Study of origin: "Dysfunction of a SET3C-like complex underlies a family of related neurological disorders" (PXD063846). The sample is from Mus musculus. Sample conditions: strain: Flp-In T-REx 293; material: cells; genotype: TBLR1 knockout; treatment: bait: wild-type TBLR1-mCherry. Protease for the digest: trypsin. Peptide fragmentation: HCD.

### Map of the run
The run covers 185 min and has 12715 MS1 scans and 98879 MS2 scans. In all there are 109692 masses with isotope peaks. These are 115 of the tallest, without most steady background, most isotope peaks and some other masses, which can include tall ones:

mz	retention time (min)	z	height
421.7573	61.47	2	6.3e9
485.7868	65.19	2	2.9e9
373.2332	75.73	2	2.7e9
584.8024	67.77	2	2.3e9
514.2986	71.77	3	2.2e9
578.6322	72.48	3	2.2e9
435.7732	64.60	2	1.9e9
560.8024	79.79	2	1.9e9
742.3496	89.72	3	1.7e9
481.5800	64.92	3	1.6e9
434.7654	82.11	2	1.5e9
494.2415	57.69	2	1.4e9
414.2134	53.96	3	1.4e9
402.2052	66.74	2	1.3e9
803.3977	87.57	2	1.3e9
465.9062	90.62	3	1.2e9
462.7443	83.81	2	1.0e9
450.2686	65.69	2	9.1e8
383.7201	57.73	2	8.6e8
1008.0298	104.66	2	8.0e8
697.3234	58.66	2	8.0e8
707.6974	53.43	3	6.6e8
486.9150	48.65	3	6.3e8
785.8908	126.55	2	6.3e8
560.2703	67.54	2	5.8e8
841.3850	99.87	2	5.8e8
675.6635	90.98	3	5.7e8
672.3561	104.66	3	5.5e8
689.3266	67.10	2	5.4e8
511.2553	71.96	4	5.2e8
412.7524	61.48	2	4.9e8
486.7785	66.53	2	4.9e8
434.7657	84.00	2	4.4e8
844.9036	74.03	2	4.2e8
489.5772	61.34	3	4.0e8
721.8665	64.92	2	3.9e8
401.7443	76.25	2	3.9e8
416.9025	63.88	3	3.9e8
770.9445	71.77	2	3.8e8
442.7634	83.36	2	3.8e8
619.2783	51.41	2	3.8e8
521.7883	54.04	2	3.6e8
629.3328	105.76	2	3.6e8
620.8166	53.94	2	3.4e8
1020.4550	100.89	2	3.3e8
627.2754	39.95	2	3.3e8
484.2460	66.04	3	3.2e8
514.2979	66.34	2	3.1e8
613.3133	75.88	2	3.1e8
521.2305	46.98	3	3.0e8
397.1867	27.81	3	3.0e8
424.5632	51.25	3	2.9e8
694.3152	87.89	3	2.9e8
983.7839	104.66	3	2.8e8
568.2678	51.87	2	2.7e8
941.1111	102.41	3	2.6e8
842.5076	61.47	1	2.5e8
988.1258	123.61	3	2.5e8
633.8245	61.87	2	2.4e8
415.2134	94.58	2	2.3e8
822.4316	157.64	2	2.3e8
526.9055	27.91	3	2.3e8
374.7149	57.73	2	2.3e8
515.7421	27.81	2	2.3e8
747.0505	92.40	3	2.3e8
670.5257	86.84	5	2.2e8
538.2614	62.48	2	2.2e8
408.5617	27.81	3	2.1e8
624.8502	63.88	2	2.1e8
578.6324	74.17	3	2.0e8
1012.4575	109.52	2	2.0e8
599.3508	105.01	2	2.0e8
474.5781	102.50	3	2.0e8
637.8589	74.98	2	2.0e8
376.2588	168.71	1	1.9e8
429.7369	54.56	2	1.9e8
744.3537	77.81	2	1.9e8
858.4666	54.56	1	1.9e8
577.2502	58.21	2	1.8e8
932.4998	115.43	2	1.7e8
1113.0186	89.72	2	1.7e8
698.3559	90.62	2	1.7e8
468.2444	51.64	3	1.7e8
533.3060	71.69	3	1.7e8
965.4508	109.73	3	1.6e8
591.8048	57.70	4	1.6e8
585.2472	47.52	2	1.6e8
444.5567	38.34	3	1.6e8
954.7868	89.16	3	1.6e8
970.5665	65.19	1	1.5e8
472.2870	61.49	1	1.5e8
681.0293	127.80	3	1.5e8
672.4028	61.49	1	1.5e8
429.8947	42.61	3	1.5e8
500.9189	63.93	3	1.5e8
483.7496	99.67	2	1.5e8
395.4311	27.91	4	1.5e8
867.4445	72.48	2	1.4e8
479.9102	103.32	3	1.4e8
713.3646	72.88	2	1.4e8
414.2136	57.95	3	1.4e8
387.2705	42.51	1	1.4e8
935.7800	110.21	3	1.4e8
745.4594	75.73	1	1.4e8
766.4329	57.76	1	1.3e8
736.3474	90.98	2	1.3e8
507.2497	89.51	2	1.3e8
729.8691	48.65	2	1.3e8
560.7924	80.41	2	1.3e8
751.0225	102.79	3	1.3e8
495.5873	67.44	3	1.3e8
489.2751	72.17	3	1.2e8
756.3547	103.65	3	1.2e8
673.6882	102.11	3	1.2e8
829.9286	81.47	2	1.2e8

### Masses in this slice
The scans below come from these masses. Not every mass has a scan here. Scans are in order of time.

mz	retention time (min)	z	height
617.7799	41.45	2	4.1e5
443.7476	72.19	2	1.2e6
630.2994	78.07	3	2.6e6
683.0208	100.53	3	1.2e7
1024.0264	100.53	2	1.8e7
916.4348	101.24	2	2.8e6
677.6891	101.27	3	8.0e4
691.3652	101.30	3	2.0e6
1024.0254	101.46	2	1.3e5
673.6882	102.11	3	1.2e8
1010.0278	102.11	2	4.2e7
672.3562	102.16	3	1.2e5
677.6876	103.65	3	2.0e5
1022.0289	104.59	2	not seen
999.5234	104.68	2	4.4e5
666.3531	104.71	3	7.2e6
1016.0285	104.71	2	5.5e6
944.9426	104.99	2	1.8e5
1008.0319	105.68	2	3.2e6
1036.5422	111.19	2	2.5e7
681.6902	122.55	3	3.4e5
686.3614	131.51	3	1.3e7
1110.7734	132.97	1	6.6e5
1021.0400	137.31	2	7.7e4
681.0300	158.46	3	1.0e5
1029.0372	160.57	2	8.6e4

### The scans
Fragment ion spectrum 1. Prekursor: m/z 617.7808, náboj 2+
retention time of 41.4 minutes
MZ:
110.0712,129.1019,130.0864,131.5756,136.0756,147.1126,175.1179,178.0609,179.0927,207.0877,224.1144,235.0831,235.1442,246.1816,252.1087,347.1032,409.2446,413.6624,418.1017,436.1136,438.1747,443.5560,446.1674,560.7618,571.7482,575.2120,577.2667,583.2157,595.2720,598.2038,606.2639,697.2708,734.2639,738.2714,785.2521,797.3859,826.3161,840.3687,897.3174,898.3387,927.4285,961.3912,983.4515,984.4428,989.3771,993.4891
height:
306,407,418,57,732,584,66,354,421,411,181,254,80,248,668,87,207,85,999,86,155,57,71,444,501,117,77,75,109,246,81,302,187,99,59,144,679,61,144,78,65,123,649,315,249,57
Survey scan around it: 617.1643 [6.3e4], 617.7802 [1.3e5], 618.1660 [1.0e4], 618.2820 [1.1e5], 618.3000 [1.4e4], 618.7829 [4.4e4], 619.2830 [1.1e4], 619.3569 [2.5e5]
Ion assignments: 136.08 immonium Y, 826.32 b7, 252.11 b2, 983.45 y8, 147.11 y1, 560.76 y9++, 130.09 y1-NH3, 129.10 y1-H2O, 110.07 immonium H, 697.27 b6, 989.38 b8, 246.18 y2, 598.20 b5, 409.24 y3, 224.11 a2, 438.17 b4, 797.39 y6, 347.10 GEC[+57.0215] internal, 413.66 b7++, 446.17 GEC[+57.0215]V internal
What it could be:
1. [+57.0215]-GHGEC[+57.0215]VEYVK 0.50
2. GH[+57.0215]GEC[+57.0215]VEYVK 0.30
Too few site-determining ions to place the modification firmly.

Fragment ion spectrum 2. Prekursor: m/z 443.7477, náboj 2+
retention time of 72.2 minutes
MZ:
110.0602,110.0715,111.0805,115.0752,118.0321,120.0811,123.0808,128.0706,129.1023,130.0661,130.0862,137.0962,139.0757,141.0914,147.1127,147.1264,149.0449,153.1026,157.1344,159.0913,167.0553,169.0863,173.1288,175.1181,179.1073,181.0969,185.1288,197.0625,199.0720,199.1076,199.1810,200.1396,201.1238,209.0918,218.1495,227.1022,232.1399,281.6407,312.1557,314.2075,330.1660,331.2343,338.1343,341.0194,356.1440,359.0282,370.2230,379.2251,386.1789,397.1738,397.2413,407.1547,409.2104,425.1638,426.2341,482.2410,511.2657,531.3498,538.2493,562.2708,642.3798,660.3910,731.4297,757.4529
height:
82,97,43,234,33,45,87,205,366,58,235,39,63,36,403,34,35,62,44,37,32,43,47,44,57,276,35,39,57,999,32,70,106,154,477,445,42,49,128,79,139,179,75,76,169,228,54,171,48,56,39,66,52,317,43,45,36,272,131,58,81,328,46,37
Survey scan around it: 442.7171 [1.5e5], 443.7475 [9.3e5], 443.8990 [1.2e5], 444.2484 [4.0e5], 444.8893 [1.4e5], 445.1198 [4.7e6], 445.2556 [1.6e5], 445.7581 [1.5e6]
Ion assignments: 199.11 a2, 218.15 y2, 227.10 b2, 147.11 y1, 129.10 y1-H2O, 660.39 y6, 425.16 b4-H2O, 531.35 y5, 130.09 y1-NH3, 128.07 a1, 331.23 y3, 356.14 b3, 209.09 b2-H2O, 330.17 ESL internal, 538.25 b5-H2O, 312.16 ESL-H2O internal, 201.12 y2-NH3, 642.38 y6-H2O, 314.21 y3-NH3, 338.13 b3-H2O, 200.14 y2-H2O, 731.43 y7, 157.13 IA-CO internal, 185.13 IA internal
What it could be:
1. [+26.0157]-EAESLIAK 0.85

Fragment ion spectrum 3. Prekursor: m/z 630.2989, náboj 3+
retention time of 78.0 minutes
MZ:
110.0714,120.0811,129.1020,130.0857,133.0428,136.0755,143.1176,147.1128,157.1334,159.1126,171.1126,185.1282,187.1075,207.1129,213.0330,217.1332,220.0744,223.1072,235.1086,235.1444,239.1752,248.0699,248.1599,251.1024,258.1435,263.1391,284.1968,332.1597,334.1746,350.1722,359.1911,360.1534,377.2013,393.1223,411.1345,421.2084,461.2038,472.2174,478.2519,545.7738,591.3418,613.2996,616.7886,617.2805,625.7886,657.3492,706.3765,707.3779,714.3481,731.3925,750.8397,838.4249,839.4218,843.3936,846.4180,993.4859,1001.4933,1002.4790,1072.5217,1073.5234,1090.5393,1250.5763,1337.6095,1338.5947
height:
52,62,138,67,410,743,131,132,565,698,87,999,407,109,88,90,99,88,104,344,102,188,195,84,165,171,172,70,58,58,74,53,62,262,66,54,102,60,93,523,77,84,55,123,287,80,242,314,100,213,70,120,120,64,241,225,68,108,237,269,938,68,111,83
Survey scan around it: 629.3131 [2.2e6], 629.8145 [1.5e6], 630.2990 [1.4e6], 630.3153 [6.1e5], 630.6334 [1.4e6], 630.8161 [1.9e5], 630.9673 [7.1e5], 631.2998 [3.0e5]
Ion assignments: 185.13 b2, 136.08 immonium Y, 157.13 a2, 133.04 immonium C(cam), 393.12 YSC[+57.0215]-H2O internal, 248.16 y2, 284.20 b3, 129.10 y1-H2O, 147.11 y1, 478.25 y4, 591.34 y5, 359.19 y3-H2O, 332.16 VYS-H2O internal, 130.09 y1-NH3, 411.13 YSC[+57.0215] internal, 120.08 immonium F, 377.20 y3, 334.17 AVY internal, 350.17 VYS internal, 421.21 AVYS internal, 360.15 PFD internal
What it could be:
1. IAVYSC[+57.0215]PFDGM[+57.0215]ITETK 0.20
2. IAVYSC[+57.0215]PFD[+57.0215]GMITETK 0.05
Too few site-determining ions to place the modification firmly.

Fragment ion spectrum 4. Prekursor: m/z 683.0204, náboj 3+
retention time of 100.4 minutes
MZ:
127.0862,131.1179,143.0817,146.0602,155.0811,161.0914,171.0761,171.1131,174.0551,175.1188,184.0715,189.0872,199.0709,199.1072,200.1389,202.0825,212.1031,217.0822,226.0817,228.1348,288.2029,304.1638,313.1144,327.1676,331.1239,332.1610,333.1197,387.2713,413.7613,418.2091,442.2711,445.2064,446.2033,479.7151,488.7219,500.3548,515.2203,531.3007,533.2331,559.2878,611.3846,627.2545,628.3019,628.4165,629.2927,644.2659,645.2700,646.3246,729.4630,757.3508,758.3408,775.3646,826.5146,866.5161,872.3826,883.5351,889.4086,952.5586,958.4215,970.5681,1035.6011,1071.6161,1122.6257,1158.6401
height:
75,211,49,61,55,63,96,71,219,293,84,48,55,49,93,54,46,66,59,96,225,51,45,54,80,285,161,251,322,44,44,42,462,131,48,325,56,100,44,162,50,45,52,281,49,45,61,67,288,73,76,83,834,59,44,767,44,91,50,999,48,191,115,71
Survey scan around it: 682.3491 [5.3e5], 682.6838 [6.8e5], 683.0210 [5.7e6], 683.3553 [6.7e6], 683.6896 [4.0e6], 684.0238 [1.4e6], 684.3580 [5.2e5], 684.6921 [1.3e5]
Ion assignments: 970.57 y9, 826.51 y7, 883.54 y8, 446.20 b3, 500.35 y4, 413.76 y7++, 175.12 y1, 729.46 y6, 332.16 b2, 628.42 y5, 387.27 y3, 288.20 y2, 1071.62 y10, 559.29 b4, 333.12 W[+31.9898]N internal, 171.08 ST-H2O internal, 228.13 NL internal, 200.14 NL-CO internal, 952.56 y9-H2O, 184.07 NS-H2O internal, 775.36 b6, 331.12 SEN internal, 758.34 b6-NH3, 127.09 GP-CO internal, 757.35 b6-H2O, 171.11 PT-CO internal, 1158.64 y11, 646.32 b5, 217.08 SE internal, 161.09 ST-CO internal, 866.52 y8-NH3, 155.08 GP internal, 199.07 SE-H2O internal, 202.08 NS internal, 327.17 PTQ internal, 304.16 a2, 611.38 y5-NH3, 958.42 b8-H2O, 199.11 PT internal, 629.29 b5-NH3, 189.09 ST internal, 313.11 SEN-H2O internal, 418.21 a3, 872.38 b7-NH3, 889.41 b7, 533.23 W[+31.9898]NLS internal, 442.27 y8++
What it could be:
1. IW[+31.9898]NLSENSTSGPTQLVLR 0.90

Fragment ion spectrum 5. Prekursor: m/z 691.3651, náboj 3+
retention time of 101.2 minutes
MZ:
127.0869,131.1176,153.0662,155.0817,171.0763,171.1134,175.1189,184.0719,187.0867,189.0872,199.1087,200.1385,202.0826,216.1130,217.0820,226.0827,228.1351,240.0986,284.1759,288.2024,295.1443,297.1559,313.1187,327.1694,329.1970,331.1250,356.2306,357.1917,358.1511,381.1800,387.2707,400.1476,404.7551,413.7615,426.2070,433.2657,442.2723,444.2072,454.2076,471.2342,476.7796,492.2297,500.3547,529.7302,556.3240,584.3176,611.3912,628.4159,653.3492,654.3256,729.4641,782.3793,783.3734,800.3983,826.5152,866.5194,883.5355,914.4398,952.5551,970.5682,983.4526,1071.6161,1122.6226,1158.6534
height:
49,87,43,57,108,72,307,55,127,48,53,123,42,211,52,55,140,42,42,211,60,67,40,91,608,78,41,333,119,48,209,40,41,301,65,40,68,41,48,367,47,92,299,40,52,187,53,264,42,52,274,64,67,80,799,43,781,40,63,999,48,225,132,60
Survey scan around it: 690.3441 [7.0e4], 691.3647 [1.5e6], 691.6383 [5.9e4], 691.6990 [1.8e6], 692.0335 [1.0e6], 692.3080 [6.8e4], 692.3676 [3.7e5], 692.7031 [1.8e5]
Compared with scan 4, this peptide measures about 25.03 Da heavier. Shared peaks include that scan's y6, y7, y7++, y8, y8++, y9, y10 and y11. Moved by the same mass: that scan's b2 to 357.19, b3 to 471.23, b4 to 584.32, b6 to 800.40, b7 to 914.44.
Ion assignments: 970.57 y9, 826.52 y7, 883.54 y8, 329.20 a2, 471.23 b3, 357.19 b2, 175.12 y1, 413.76 y7++, 500.35 y4, 729.46 y6, 628.42 y5, 1071.62 y10, 288.20 y2, 387.27 y3, 584.32 b4, 228.14 NL internal, 200.14 NL-CO internal, 171.08 ST-H2O internal, 327.17 PTQ internal, 800.40 b6, 331.13 SEN internal, 171.11 b1, 442.27 y8++, 783.37 b6-NH3, 782.38 b6-H2O, 952.56 y9-H2O, 1158.65 y11, 155.08 GP internal, 184.07 NS-H2O internal, 199.11 PT internal, 611.39 y5-NH3, 556.32 a4, 654.33 b5-NH3, 217.08 SE internal, 127.09 GP-CO internal, 189.09 ST internal, 454.21 b3-NH3, 983.45 b8-H2O, 476.78 y9-H2O++, 866.52 y8-NH3, 202.08 NS internal, 653.35 b5-H2O, 444.21 NLSE internal, 356.23 y6-H2O++, 404.76 y7-H2O++, 433.27 y8-H2O++, 914.44 b7
What it could be:
1. [+57.0215]-IWNLSENSTSGPTQLVLR 0.85

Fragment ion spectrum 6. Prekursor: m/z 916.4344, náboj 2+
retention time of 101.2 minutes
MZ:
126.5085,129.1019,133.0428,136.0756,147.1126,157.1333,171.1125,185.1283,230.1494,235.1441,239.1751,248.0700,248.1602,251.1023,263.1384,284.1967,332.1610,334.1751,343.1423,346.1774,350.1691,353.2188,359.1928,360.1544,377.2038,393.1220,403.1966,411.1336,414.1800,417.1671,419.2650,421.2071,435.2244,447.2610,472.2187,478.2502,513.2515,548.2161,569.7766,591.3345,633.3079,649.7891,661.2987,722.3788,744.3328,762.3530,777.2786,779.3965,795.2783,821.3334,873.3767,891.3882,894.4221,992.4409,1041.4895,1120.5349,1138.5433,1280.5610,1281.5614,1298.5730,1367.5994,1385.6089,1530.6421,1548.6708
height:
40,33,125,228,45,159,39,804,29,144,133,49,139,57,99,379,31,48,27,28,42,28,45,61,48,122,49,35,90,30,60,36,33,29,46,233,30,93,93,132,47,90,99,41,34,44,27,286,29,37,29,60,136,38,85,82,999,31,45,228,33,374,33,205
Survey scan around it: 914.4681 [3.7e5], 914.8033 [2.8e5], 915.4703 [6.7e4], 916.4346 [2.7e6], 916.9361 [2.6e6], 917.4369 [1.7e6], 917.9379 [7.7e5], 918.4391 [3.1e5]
Ion assignments: 1138.54 y10, 185.13 b2, 284.20 b3, 1385.61 y12, 779.40 y7, 478.25 y4, 136.08 immonium Y, 1298.57 y11, 1548.67 y13, 157.13 a2, 235.14 VY-CO internal, 248.16 y2, 894.42 y8, 591.33 y5, 133.04 immonium C(cam), 393.12 YSC[+57.0215]-H2O internal, 661.30 PFDGMI internal, 263.14 VY internal, 548.22 PFDGM internal, 569.78 y10++, 649.79 y11++, 1041.49 y9, 1120.53 y10-H2O, 360.15 PFD internal, 419.27 a4, 251.10 YS internal, 248.07 SC[+57.0215] internal, 334.18 AVY internal, 377.20 y3, 147.11 y1, 1281.56 y11-H2O 13C, 359.19 y3-H2O, 350.17 VYS internal, 722.38 y6, 171.11 AV internal, 421.21 AVYS internal, 411.13 YSC[+57.0215] internal, 129.10 y1-H2O, 1367.60 y12-H2O, 1280.56 y11-H2O, 332.16 VYS-H2O internal, 230.15 y2-H2O, 447.26 b4, 346.18 MIT internal
What it could be:
1. IAVYSC[+57.0215]PFDGMITETK 0.99

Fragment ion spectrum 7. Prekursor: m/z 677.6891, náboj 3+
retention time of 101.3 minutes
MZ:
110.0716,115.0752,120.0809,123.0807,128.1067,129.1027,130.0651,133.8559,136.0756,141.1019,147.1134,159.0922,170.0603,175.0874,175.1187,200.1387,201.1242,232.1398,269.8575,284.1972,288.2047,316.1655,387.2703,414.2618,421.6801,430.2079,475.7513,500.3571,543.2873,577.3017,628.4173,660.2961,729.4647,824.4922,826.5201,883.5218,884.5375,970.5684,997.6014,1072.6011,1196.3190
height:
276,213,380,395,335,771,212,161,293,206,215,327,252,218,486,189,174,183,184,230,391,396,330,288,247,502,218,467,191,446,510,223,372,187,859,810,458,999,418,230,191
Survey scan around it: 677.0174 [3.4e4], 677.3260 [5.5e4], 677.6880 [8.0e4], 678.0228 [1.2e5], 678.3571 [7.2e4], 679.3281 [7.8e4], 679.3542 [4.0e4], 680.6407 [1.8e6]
Compared with scan 5, the neutral mass is about 41.03 Da lighter. Shared peaks include scan 5's y2, y3, y4, y5, y6, y7, y8 and y9. Moved by the same mass: scan 5's b2 to 316.17, b3 to 430.21, b4 to 543.29.
Ion assignments: 970.57 y9, 826.52 y7, 883.52 y8, 628.42 y5, 430.21 b3, 175.12 y1, 500.36 y4, 316.17 b2, 288.20 y2, 729.46 y6, 387.27 y3, 159.09 immonium W, 543.29 b4, 201.12 LS internal
What it could be:
1. IW[+15.9949]NLSENSTSGPTQLVLR 0.75

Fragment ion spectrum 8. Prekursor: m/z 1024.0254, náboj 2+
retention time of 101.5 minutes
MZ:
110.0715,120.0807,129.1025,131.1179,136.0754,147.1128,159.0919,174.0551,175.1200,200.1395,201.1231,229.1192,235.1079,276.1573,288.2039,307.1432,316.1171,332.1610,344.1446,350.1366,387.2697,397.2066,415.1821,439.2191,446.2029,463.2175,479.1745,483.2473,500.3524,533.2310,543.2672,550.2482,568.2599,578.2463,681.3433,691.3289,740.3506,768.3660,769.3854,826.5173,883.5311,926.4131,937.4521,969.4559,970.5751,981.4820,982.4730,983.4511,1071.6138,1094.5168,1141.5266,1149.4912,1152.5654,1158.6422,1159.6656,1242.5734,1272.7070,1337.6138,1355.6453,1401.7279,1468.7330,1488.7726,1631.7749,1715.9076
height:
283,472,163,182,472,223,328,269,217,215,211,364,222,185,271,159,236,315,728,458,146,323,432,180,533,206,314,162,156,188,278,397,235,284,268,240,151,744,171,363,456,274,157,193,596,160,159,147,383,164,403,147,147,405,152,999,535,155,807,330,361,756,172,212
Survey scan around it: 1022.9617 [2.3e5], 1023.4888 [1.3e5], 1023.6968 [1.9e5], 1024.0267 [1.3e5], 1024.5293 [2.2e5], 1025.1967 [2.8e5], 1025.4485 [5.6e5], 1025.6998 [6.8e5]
Same neutral mass as scan 4, in a different charge state. The peaks in common include scan 4's y2, y3, y4, y7, y8, y9, y10 and y11.
Ion assignments: 1488.77 y14, 970.58 y9, 1272.71 y12, 446.20 b3, 883.53 y8, 1158.64 y11, 1071.61 y10, 826.52 y7, 1401.73 y13, 159.09 immonium W, 332.16 b2, 288.20 y2, 175.12 y1, 1715.91 y16, 500.35 y4, 387.27 y3
What it could be:
1. IW[+31.9898]NLSENSTSGPTQLVLR 0.90

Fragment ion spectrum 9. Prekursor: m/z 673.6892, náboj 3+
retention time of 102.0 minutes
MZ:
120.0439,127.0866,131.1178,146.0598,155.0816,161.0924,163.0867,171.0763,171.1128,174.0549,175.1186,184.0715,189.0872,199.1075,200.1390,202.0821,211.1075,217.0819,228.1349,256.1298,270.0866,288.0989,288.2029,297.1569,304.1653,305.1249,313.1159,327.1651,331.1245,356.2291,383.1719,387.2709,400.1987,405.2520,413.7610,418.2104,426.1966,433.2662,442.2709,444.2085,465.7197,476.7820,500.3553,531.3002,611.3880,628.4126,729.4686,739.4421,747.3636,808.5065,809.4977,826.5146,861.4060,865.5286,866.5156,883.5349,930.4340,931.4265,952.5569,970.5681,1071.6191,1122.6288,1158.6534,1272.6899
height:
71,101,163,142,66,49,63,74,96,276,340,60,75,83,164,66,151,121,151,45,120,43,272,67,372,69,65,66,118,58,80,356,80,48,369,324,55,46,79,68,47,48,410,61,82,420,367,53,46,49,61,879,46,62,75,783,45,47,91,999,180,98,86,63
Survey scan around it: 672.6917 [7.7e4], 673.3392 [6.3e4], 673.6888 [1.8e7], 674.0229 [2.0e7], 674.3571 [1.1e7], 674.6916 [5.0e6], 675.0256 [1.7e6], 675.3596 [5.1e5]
Against scan 5, this peptide measures about 53.03 Da lighter. Shared peaks include scan 5's y6, y7, y7++, y8, y8++, y9, y10 and y11. Shifted by that mass: that scan's b2 to 304.17, b3 to 418.21, b6 to 747.36, b7 to 861.41.
Ion assignments: 970.57 y9, 826.51 y7, 883.53 y8, 628.41 y5, 500.36 y4, 304.17 b2, 413.76 y7++, 729.47 y6, 387.27 y3, 175.12 y1, 418.21 b3, 288.20 y2, 1071.62 y10, 200.14 NL-CO internal, 228.13 NL internal, 217.08 SE internal, 331.12 SEN internal, 127.09 GP-CO internal, 171.11 PT-CO internal, 952.56 y9-H2O, 1158.65 y11, 199.11 PT internal, 611.39 y5-NH3, 400.20 b3-H2O, 442.27 y8++, 189.09 ST internal, 866.52 y8-NH3, 171.08 ST-H2O internal, 305.12 W[+3.9949]N internal, 444.21 NLSE internal, 202.08 NS internal, 155.08 GP internal, 327.17 PTQ internal, 313.12 SEN-H2O internal, 1272.69 y12, 865.53 y8-H2O, 184.07 NS-H2O internal, 356.23 y6-H2O++, 808.51 y7-H2O, 161.09 ST-CO internal, 476.78 y9-H2O++, 405.25 y7-NH3++, 747.36 b6, 861.41 b7, 433.27 y8-H2O++, 256.13 GPT internal, 930.43 b8-H2O
What it could be:
1. IW[+3.9949]NLSENSTSGPTQLVLR 0.90

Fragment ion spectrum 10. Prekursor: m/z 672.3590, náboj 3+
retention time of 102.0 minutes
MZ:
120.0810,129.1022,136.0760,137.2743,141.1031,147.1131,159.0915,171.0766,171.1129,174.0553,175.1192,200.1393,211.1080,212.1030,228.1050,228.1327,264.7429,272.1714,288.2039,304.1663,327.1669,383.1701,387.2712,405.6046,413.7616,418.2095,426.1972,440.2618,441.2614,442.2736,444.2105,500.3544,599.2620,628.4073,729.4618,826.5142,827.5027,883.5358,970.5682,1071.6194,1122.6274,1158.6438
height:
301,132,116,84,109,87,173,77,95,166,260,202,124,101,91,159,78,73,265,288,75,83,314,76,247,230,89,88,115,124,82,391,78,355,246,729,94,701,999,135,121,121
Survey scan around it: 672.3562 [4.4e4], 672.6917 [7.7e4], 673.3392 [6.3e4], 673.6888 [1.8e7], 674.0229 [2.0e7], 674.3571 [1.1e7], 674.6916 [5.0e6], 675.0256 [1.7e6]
Compared with scan 5, this peptide measures about 57.02 Da lighter. The peaks in common include that scan's y6, y7, y7++, y8, y8++, y9, y10 and y11.
Ion assignments: 970.57 y9, 826.51 y7, 883.54 y8, 500.35 y4, 628.41 y5, 387.27 y3, 288.20 y2, 175.12 y1, 413.76 y7++, 729.46 y6, 200.14 NL-CO internal, 159.09 immonium W, 228.13 NL internal, 1071.62 y10, 442.27 y8++, 1158.64 y11, 444.21 NLSE internal, 327.17 PTQ internal
What it could be:
1. IWNLSENSTSGPTQLVLR 0.98

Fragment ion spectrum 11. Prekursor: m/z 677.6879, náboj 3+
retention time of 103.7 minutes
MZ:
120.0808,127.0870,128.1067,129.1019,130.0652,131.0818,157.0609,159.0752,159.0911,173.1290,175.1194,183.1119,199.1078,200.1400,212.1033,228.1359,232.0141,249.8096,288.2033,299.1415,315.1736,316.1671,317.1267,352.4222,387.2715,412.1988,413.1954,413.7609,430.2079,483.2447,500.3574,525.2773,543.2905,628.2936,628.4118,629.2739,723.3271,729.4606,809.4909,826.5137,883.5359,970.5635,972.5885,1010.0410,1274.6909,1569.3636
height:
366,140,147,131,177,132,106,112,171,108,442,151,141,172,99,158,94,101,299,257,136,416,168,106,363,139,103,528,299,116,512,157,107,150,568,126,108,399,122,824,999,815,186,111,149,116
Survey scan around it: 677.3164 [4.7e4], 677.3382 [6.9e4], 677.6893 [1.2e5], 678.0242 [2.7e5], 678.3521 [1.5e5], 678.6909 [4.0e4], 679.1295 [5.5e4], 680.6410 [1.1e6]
Compared with scan 10, the neutral mass is about 15.99 Da heavier. The peaks in common include that scan's y3, y4, y5, y6, y7, y7++, y8 and y9.
Ion assignments: 883.54 y8, 826.51 y7, 970.56 y9, 628.41 y5, 413.76 y7++, 500.36 y4, 175.12 y1, 316.17 b2, 729.46 y6, 387.27 y3, 288.20 y2, 430.21 b3, 200.14 NL-CO internal, 159.09 immonium W, 317.13 W[+15.9949]N internal, 228.14 NL internal, 525.28 b4-H2O, 199.11 PT internal, 412.20 b3-H2O, 809.49 y7-NH3, 543.29 b4
What it could be:
1. IW[+15.9949]NLSENSTSGPTQLVLR 0.75

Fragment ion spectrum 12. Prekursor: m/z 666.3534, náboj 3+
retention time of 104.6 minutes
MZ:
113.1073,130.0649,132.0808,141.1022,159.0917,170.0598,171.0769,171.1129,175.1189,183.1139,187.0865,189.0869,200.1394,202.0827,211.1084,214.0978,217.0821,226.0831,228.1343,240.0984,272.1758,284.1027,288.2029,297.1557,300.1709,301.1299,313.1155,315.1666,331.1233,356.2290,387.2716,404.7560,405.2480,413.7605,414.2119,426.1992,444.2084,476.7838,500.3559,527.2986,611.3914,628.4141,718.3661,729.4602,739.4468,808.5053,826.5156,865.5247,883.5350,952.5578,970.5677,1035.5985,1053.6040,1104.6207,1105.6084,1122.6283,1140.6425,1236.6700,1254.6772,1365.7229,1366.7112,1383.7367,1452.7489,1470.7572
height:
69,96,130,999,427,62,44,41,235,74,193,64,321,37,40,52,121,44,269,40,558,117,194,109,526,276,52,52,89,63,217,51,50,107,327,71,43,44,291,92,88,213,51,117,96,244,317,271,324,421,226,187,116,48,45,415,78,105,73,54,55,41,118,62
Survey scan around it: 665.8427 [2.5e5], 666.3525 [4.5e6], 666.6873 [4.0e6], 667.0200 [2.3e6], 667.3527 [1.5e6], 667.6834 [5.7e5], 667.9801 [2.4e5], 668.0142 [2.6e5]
Ion assignments: -
What it could be: no confident match

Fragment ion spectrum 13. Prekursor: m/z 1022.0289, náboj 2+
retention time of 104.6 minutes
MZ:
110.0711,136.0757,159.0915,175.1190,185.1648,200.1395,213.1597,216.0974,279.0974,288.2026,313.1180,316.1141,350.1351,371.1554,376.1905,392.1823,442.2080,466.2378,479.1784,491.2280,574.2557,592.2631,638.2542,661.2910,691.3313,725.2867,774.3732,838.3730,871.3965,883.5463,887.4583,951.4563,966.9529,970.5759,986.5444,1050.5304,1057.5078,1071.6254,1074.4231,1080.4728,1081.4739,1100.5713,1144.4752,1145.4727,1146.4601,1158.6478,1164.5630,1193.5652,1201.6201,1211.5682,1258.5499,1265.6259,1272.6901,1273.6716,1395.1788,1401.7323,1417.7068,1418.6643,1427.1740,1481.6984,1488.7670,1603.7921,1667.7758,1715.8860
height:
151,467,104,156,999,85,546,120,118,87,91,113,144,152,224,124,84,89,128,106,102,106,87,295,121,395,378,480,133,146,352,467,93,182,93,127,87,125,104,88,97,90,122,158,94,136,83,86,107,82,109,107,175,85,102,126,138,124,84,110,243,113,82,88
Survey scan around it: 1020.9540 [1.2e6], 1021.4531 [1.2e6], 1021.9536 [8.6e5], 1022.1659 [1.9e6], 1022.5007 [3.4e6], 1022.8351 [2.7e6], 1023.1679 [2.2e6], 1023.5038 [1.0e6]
Against scan 10, the neutral mass is about 27.99 Da heavier. Recurring here: scan 10's y1, y2, y9, y10 and y11.
Ion assignments: 1488.77 y14, 970.58 y9, 1272.69 y12, 175.12 y1, 1158.65 y11, 1401.73 y13, 1071.63 y10, 159.09 immonium W, 1715.89 y16, 288.20 y2, 442.21 b3
What it could be:
1. [+27.9949]-IWNLSENSTSGPTQLVLR 0.80

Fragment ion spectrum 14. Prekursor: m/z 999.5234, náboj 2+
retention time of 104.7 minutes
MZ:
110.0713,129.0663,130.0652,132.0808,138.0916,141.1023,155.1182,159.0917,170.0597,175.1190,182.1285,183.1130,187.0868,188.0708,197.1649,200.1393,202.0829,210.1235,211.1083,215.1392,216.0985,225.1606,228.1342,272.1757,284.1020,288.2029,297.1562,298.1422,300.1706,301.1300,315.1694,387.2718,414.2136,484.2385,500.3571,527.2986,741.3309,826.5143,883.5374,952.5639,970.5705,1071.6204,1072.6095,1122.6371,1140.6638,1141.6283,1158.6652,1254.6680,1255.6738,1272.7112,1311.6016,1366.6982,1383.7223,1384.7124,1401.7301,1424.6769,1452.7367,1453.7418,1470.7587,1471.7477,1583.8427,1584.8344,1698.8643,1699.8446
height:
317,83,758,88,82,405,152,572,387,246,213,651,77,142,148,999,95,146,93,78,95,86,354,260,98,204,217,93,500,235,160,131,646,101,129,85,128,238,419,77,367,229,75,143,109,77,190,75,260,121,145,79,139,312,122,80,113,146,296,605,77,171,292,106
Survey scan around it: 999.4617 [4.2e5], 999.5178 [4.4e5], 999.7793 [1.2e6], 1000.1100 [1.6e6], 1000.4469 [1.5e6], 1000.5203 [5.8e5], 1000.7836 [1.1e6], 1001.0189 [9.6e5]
Ion assignments: -
What it could be: no peptide assigned

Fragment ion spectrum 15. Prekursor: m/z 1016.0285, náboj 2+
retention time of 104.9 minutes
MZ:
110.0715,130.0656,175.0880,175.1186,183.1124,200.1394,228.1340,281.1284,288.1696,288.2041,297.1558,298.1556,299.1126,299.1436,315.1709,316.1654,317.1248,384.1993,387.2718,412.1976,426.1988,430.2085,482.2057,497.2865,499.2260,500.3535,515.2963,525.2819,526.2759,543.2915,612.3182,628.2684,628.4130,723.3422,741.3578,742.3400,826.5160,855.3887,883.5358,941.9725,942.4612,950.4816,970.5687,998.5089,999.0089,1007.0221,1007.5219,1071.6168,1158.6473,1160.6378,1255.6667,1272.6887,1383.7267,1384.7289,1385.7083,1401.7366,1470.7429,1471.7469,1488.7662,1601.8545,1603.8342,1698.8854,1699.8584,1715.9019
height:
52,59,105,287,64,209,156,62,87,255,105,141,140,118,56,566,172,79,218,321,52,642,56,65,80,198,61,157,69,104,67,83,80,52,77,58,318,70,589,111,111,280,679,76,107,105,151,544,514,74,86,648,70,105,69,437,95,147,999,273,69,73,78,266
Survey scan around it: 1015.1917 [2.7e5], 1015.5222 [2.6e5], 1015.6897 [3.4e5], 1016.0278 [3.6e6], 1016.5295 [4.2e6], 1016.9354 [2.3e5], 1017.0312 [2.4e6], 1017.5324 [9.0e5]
Relative to scan 10, the neutral mass is about 15.99 Da heavier. Shared peaks include scan 10's y3, y4, y5, y7, y8, y9, y10 and y11.
Ion assignments: 1488.77 y14, 970.57 y9, 1272.69 y12, 430.21 b3, 883.54 y8, 316.17 b2, 1071.62 y10, 1158.65 y11, 1401.74 y13, 412.20 b3-H2O, 826.52 y7, 175.12 y1, 950.48 y17-H2O++, 1601.85 y15, 1715.90 y16, 288.20 y2, 387.27 y3, 200.14 NL-CO internal, 500.35 y4, 317.12 W[+15.9949]N internal, 525.28 b4-H2O, 228.13 NL internal, 1007.52 prec-NH3++, 1471.75 y14-NH3, 298.16 b2-H2O, 1384.73 y13-H2O 13C, 1007.02 prec-H2O++, 543.29 b4, 1470.74 y14-H2O, 288.17 a2, 1255.67 y12-NH3, 628.41 y5, 741.36 b6-H2O, 1383.73 y13-H2O, 612.32 b5-H2O, 515.30 a4, 742.34 b6-NH3
What it could be:
1. IW[+15.9949]NLSENSTSGPTQLVLR 0.75

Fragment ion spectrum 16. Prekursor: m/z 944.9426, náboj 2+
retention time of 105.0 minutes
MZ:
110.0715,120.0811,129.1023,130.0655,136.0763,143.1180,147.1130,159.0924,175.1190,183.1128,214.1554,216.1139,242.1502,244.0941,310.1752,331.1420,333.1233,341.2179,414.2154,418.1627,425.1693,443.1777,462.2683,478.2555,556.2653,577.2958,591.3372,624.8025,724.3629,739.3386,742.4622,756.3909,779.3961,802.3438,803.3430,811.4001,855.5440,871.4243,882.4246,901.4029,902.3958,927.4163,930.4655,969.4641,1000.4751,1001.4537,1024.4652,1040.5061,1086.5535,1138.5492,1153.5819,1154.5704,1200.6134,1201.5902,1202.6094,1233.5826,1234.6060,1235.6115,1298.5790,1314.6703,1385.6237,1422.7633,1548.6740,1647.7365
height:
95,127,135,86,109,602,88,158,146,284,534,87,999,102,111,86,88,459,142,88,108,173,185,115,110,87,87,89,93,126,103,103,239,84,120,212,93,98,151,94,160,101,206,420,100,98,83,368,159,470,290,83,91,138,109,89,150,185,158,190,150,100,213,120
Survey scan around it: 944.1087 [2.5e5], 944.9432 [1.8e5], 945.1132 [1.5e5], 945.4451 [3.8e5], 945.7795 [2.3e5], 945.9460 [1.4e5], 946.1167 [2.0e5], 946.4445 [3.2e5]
Compared with scan 6, the neutral mass is about 57.02 Da heavier. Shared peaks include that scan's y1, y4, y5, y7, y10, y12 and y13. Shifted by that mass: that scan's b2 to 242.15, b3 to 341.22.
Ion assignments: 242.15 b2, 143.12 a1, 214.16 a2, 1138.55 y10, 341.22 b3, 779.40 y7, 1548.67 y13, 1298.58 b11, 1385.62 y12, 129.10 y1-H2O, 120.08 immonium F, 1647.74 y14, 478.26 y4, 136.08 immonium Y, 147.11 y1, 591.34 y5, 1024.47 y9-NH3
What it could be:
1. [+57.0215]-IAVYSC[+57.0215]PFDGMITETK 0.70

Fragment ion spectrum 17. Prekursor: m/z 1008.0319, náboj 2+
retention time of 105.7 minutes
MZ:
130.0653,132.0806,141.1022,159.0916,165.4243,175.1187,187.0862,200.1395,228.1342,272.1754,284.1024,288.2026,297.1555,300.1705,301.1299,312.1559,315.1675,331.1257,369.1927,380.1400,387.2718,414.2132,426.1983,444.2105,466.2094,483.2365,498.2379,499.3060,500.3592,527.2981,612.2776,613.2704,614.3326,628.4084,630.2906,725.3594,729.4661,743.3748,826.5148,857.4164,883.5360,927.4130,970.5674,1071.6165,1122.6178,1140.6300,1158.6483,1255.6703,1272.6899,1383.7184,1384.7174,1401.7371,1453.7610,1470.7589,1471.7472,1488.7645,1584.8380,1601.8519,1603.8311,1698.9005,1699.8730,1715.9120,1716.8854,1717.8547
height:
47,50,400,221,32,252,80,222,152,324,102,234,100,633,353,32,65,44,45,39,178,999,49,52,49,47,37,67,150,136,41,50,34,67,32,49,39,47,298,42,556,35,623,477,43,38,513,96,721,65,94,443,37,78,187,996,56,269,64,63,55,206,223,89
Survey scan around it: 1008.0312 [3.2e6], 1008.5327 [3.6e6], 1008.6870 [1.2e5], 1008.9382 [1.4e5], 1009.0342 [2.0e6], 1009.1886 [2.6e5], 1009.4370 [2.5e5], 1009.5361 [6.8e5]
The same neutral mass as scan 10, at another charge, but 4 min later. Recurring here: that scan's y4, y5, y6, y7, y8, y9, y10 and y11.
Ion assignments: 414.21 b3, 1488.76 y14, 1272.69 y12, 300.17 b2, 970.57 y9, 883.54 y8, 1158.65 y11, 1071.62 y10, 1401.74 y13, 301.13 WN internal, 272.18 a2, 826.51 y7, 1601.85 y15, 175.12 y1, 288.20 y2, 200.14 NL-CO internal, 159.09 immonium W, 1471.75 y14-NH3, 387.27 y3, 228.13 NL internal, 500.36 y4, 527.30 b4, 297.16 NLS-H2O internal, 1255.67 y12-NH3, 1384.72 y13-NH3, 1470.76 y14-H2O, 499.31 a4, 628.41 y5, 315.17 NLS internal, 1383.72 y13-H2O, 444.21 NLSE internal, 725.36 b6-H2O, 743.37 b6, 331.13 SEN internal, 857.42 b7, 729.47 y6, 1140.63 y11-H2O, 927.41 b8-NH3, 614.33 b5
What it could be:
1. IWNLSENSTSGPTQLVLR 0.99

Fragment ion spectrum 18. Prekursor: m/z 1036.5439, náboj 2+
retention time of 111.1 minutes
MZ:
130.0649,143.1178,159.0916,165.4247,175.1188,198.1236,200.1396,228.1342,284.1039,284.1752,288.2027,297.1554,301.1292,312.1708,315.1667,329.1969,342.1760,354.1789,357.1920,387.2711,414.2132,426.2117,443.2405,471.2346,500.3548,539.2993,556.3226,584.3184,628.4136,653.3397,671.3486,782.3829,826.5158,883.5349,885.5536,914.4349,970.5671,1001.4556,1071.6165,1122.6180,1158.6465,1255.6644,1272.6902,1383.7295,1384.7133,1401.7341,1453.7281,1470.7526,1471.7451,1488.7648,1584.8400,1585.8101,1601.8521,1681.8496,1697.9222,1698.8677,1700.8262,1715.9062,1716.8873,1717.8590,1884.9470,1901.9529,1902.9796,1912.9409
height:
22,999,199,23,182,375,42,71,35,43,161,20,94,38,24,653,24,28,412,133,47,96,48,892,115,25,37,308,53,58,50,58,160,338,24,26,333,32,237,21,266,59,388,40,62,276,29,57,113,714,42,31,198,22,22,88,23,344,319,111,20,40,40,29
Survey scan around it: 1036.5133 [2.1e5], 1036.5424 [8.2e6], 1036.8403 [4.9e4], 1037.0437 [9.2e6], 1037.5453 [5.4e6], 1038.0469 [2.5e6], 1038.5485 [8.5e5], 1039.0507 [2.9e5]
Same neutral mass as scan 5, in a different charge state, but 10 min later. Shared peaks include that scan's y3, y4, y5, y7, y8, y9, y10 and y11.
Ion assignments: 143.12 a1, 471.23 b3, 1488.76 y14, 329.20 a2, 357.19 b2, 1272.69 y12, 883.53 y8, 970.57 y9, 584.32 b4, 1401.73 y13, 1158.65 y11, 1071.62 y10, 159.09 immonium W, 1601.85 y15, 175.12 y1, 288.20 y2, 826.52 y7, 387.27 y3, 500.35 y4, 1471.75 y14-NH3, 301.13 WN internal, 1698.87 y16-NH3, 228.13 NL internal, 1384.71 y13-NH3, 1255.66 y12-NH3, 782.38 b6-H2O, 653.34 b5-H2O, 1470.75 y14-H2O, 628.41 y5, 671.35 b5, 443.24 a3, 414.21 WNL internal, 200.14 NL-CO internal, 1383.73 y13-H2O, 556.32 a4, 914.43 b7, 315.17 NLS internal, 297.16 NLS-H2O internal, 1884.95 y17-NH3
What it could be:
1. [+57.0215]-IWNLSENSTSGPTQLVLR 0.65

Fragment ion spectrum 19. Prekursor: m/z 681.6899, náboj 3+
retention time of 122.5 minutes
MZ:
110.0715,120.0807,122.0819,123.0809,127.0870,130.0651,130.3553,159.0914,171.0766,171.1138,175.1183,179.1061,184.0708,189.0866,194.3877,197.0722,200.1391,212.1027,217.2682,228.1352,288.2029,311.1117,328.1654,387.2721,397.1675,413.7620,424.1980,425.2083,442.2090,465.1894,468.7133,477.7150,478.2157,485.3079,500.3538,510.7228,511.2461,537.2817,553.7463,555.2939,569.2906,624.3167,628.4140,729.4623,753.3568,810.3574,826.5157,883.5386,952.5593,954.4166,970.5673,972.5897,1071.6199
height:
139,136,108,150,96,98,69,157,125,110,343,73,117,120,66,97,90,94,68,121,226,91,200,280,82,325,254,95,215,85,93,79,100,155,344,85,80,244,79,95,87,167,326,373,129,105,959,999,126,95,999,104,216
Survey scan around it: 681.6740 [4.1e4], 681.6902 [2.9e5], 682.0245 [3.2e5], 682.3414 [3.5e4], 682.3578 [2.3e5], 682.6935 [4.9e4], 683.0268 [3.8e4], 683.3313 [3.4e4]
Against scan 10, this peptide measures about 27.99 Da heavier. Shared peaks include that scan's y4, y5, y6, y7, y7++, y8, y9 and y10.
Ion assignments: 970.57 y9, 883.54 y8, 826.52 y7, 729.46 y6, 500.35 y4, 175.12 y1, 628.41 y5, 413.76 y7++, 387.27 y3, 424.20 b3-H2O, 537.28 b4-H2O, 288.20 y2, 1071.62 y10, 442.21 b3, 328.17 b2, 624.32 b5-H2O, 159.09 immonium W, 753.36 b6-H2O, 952.56 y9-H2O, 171.08 ST-H2O internal, 228.14 NL internal, 189.09 ST internal, 555.29 b4, 200.14 NL-CO internal
What it could be:
1. [+27.9949]-IWNLSENSTSGPTQLVLR 0.80

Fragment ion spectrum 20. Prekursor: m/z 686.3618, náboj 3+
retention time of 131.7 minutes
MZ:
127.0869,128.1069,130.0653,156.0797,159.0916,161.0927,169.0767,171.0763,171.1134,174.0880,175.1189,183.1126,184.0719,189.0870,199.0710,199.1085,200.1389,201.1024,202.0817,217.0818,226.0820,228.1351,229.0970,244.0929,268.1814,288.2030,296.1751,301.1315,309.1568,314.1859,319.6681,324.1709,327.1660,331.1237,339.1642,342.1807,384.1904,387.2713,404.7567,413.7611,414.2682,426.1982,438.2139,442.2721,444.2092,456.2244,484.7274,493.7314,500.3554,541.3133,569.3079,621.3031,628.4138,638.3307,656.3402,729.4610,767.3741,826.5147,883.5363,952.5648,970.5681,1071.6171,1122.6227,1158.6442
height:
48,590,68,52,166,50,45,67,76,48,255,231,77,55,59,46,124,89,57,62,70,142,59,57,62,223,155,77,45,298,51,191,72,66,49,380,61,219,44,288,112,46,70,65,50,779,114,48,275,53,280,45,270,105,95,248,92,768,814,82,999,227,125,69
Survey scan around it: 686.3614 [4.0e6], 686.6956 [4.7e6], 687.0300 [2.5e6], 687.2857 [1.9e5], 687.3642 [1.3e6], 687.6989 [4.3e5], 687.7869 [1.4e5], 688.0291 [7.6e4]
Compared with scan 5, the neutral mass is about 15.01 Da lighter. Shared peaks include scan 5's y6, y7, y7++, y8, y8++, y9, y10 and y11. Moved by the same mass: scan 5's b2 to 342.18, b3 to 456.22, b4 to 569.31.
Ion assignments: 970.57 y9, 883.54 y8, 456.22 b3, 826.51 y7, 128.11 a1, 342.18 b2, 314.19 a2, 413.76 y7++, 569.31 b4, 500.36 y4, 628.41 y5, 175.12 y1, 729.46 y6, 1071.62 y10, 288.20 y2, 387.27 y3, 324.17 b2-H2O, 159.09 immonium W, 228.14 NL internal, 200.14 NL-CO internal, 638.33 b5-H2O, 656.34 b5, 767.37 b6-H2O, 952.56 y9-H2O, 301.13 WN internal, 184.07 NS-H2O internal, 171.11 PT-CO internal, 327.17 PTQ internal, 226.08 EN-H2O internal, 438.21 b3-H2O, 1158.64 y11, 171.08 ST-H2O internal, 331.12 SEN internal, 442.27 y8++, 217.08 SE internal, 384.19 GPTQ internal, 199.07 SE-H2O internal, 202.08 NS internal, 244.09 EN internal, 189.09 ST internal, 541.31 a4, 444.21 NLSE internal, 161.09 ST-CO internal, 174.09 NS-CO internal, 199.11 PT internal, 309.16 PTQ-H2O internal, 404.76 y7-H2O++
What it could be:
1. [+42.0106]-IWNLSENSTSGPTQLVLR 0.80

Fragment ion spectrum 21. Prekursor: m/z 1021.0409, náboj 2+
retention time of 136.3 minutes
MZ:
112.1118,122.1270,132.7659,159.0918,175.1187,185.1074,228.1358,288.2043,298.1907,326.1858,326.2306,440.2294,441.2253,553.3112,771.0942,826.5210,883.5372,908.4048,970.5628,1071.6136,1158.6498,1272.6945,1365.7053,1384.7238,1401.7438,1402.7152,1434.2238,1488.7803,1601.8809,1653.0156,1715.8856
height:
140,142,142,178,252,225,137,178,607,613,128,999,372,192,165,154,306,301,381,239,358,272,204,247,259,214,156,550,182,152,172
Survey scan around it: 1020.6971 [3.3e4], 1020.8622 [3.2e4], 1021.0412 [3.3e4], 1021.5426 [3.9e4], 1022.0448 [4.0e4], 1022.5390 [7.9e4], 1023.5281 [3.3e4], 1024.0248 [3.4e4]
Relative to scan 10, the neutral mass is about 26.01 Da heavier. Shared peaks include scan 10's y1, y2, y7, y8, y9, y10 and y11.
Ion assignments: 440.23 b3, 326.19 b2, 298.19 a2, 1488.78 y14, 970.56 y9, 1158.65 y11, 883.54 y8, 1272.69 y12, 1401.74 y13, 175.12 y1, 1384.72 y13-NH3, 1071.61 y10, 553.31 b4, 1601.88 y15, 159.09 immonium W, 288.20 y2, 1715.89 y16, 826.52 y7, 112.11 a1, 228.14 NL internal
What it could be:
1. [+26.0157]-IWNLSENSTSGPTQLVLR 0.75

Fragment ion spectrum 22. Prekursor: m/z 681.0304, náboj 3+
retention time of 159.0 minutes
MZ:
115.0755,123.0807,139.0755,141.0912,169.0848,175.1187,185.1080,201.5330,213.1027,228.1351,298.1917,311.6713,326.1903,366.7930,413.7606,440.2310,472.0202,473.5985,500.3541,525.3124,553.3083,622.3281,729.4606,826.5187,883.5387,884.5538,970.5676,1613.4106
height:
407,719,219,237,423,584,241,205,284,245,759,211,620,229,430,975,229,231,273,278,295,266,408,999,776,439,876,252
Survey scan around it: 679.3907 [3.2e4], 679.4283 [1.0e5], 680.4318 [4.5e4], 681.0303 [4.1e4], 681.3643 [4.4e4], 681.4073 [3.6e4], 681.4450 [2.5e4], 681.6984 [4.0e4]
Against scan 10, the neutral mass is about 26.01 Da heavier. Recurring here: scan 10's y1, y4, y6, y7, y7++, y8 and y9.
Ion assignments: 826.52 y7, 440.23 b3, 970.57 y9, 883.54 y8, 298.19 a2, 326.19 b2, 175.12 y1, 413.76 y7++, 729.46 y6, 553.31 b4, 500.35 y4, 622.33 b5-H2O, 228.14 NL internal
What it could be:
1. [+26.0157]-IWNLSENSTSGPTQLVLR 0.85

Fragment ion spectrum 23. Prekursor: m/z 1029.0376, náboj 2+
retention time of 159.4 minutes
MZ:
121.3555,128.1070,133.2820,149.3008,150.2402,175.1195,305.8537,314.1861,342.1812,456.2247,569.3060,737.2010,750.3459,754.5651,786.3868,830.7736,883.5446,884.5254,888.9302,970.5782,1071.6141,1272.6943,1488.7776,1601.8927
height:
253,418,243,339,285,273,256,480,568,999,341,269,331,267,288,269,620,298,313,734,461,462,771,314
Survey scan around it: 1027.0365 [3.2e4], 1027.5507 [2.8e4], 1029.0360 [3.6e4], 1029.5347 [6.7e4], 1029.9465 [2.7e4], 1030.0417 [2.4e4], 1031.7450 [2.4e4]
Ion assignments: 456.22 b3, 1488.78 y14, 970.58 y9, 883.54 y8, 342.18 b2, 314.19 a2, 1272.69 y12, 1071.61 y10, 128.11 a1, 569.31 b4, 175.12 y1
What it could be:
1. [+42.0106]-IWNLSENSTSGPTQLVLR 0.35

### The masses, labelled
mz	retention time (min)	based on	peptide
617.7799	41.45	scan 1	[+57.0215]-GHGEC[+57.0215]VEYVK (only a guess)
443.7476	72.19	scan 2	[+26.0157]-EAESLIAK
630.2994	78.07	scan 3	IAVYSC[+57.0215]PFDGM[+57.0215]ITETK (only a guess)
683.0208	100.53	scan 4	IW[+31.9898]NLSENSTSGPTQLVLR
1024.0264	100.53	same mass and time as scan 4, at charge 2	IW[+31.9898]NLSENSTSGPTQLVLR
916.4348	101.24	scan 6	IAVYSC[+57.0215]PFDGMITETK
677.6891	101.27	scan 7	IW[+15.9949]NLSENSTSGPTQLVLR (uncertain)
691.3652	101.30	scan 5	[+57.0215]-IWNLSENSTSGPTQLVLR
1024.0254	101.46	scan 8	IW[+31.9898]NLSENSTSGPTQLVLR
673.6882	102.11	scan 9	IW[+3.9949]NLSENSTSGPTQLVLR
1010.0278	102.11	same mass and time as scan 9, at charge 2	IW[+3.9949]NLSENSTSGPTQLVLR
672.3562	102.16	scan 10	IWNLSENSTSGPTQLVLR
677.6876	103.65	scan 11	IW[+15.9949]NLSENSTSGPTQLVLR (uncertain)
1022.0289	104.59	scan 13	[+27.9949]-IWNLSENSTSGPTQLVLR (uncertain)
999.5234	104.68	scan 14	not assigned
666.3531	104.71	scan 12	not assigned
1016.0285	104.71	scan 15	IW[+15.9949]NLSENSTSGPTQLVLR (uncertain)
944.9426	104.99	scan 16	[+57.0215]-IAVYSC[+57.0215]PFDGMITETK (uncertain)
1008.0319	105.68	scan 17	IWNLSENSTSGPTQLVLR
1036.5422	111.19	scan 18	[+57.0215]-IWNLSENSTSGPTQLVLR (uncertain)
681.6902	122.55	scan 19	[+27.9949]-IWNLSENSTSGPTQLVLR (uncertain)
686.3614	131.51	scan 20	[+42.0106]-IWNLSENSTSGPTQLVLR (uncertain)
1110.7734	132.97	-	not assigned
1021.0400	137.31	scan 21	[+26.0157]-IWNLSENSTSGPTQLVLR (uncertain)
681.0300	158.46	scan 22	[+26.0157]-IWNLSENSTSGPTQLVLR
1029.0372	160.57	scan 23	[+42.0106]-IWNLSENSTSGPTQLVLR (only a guess)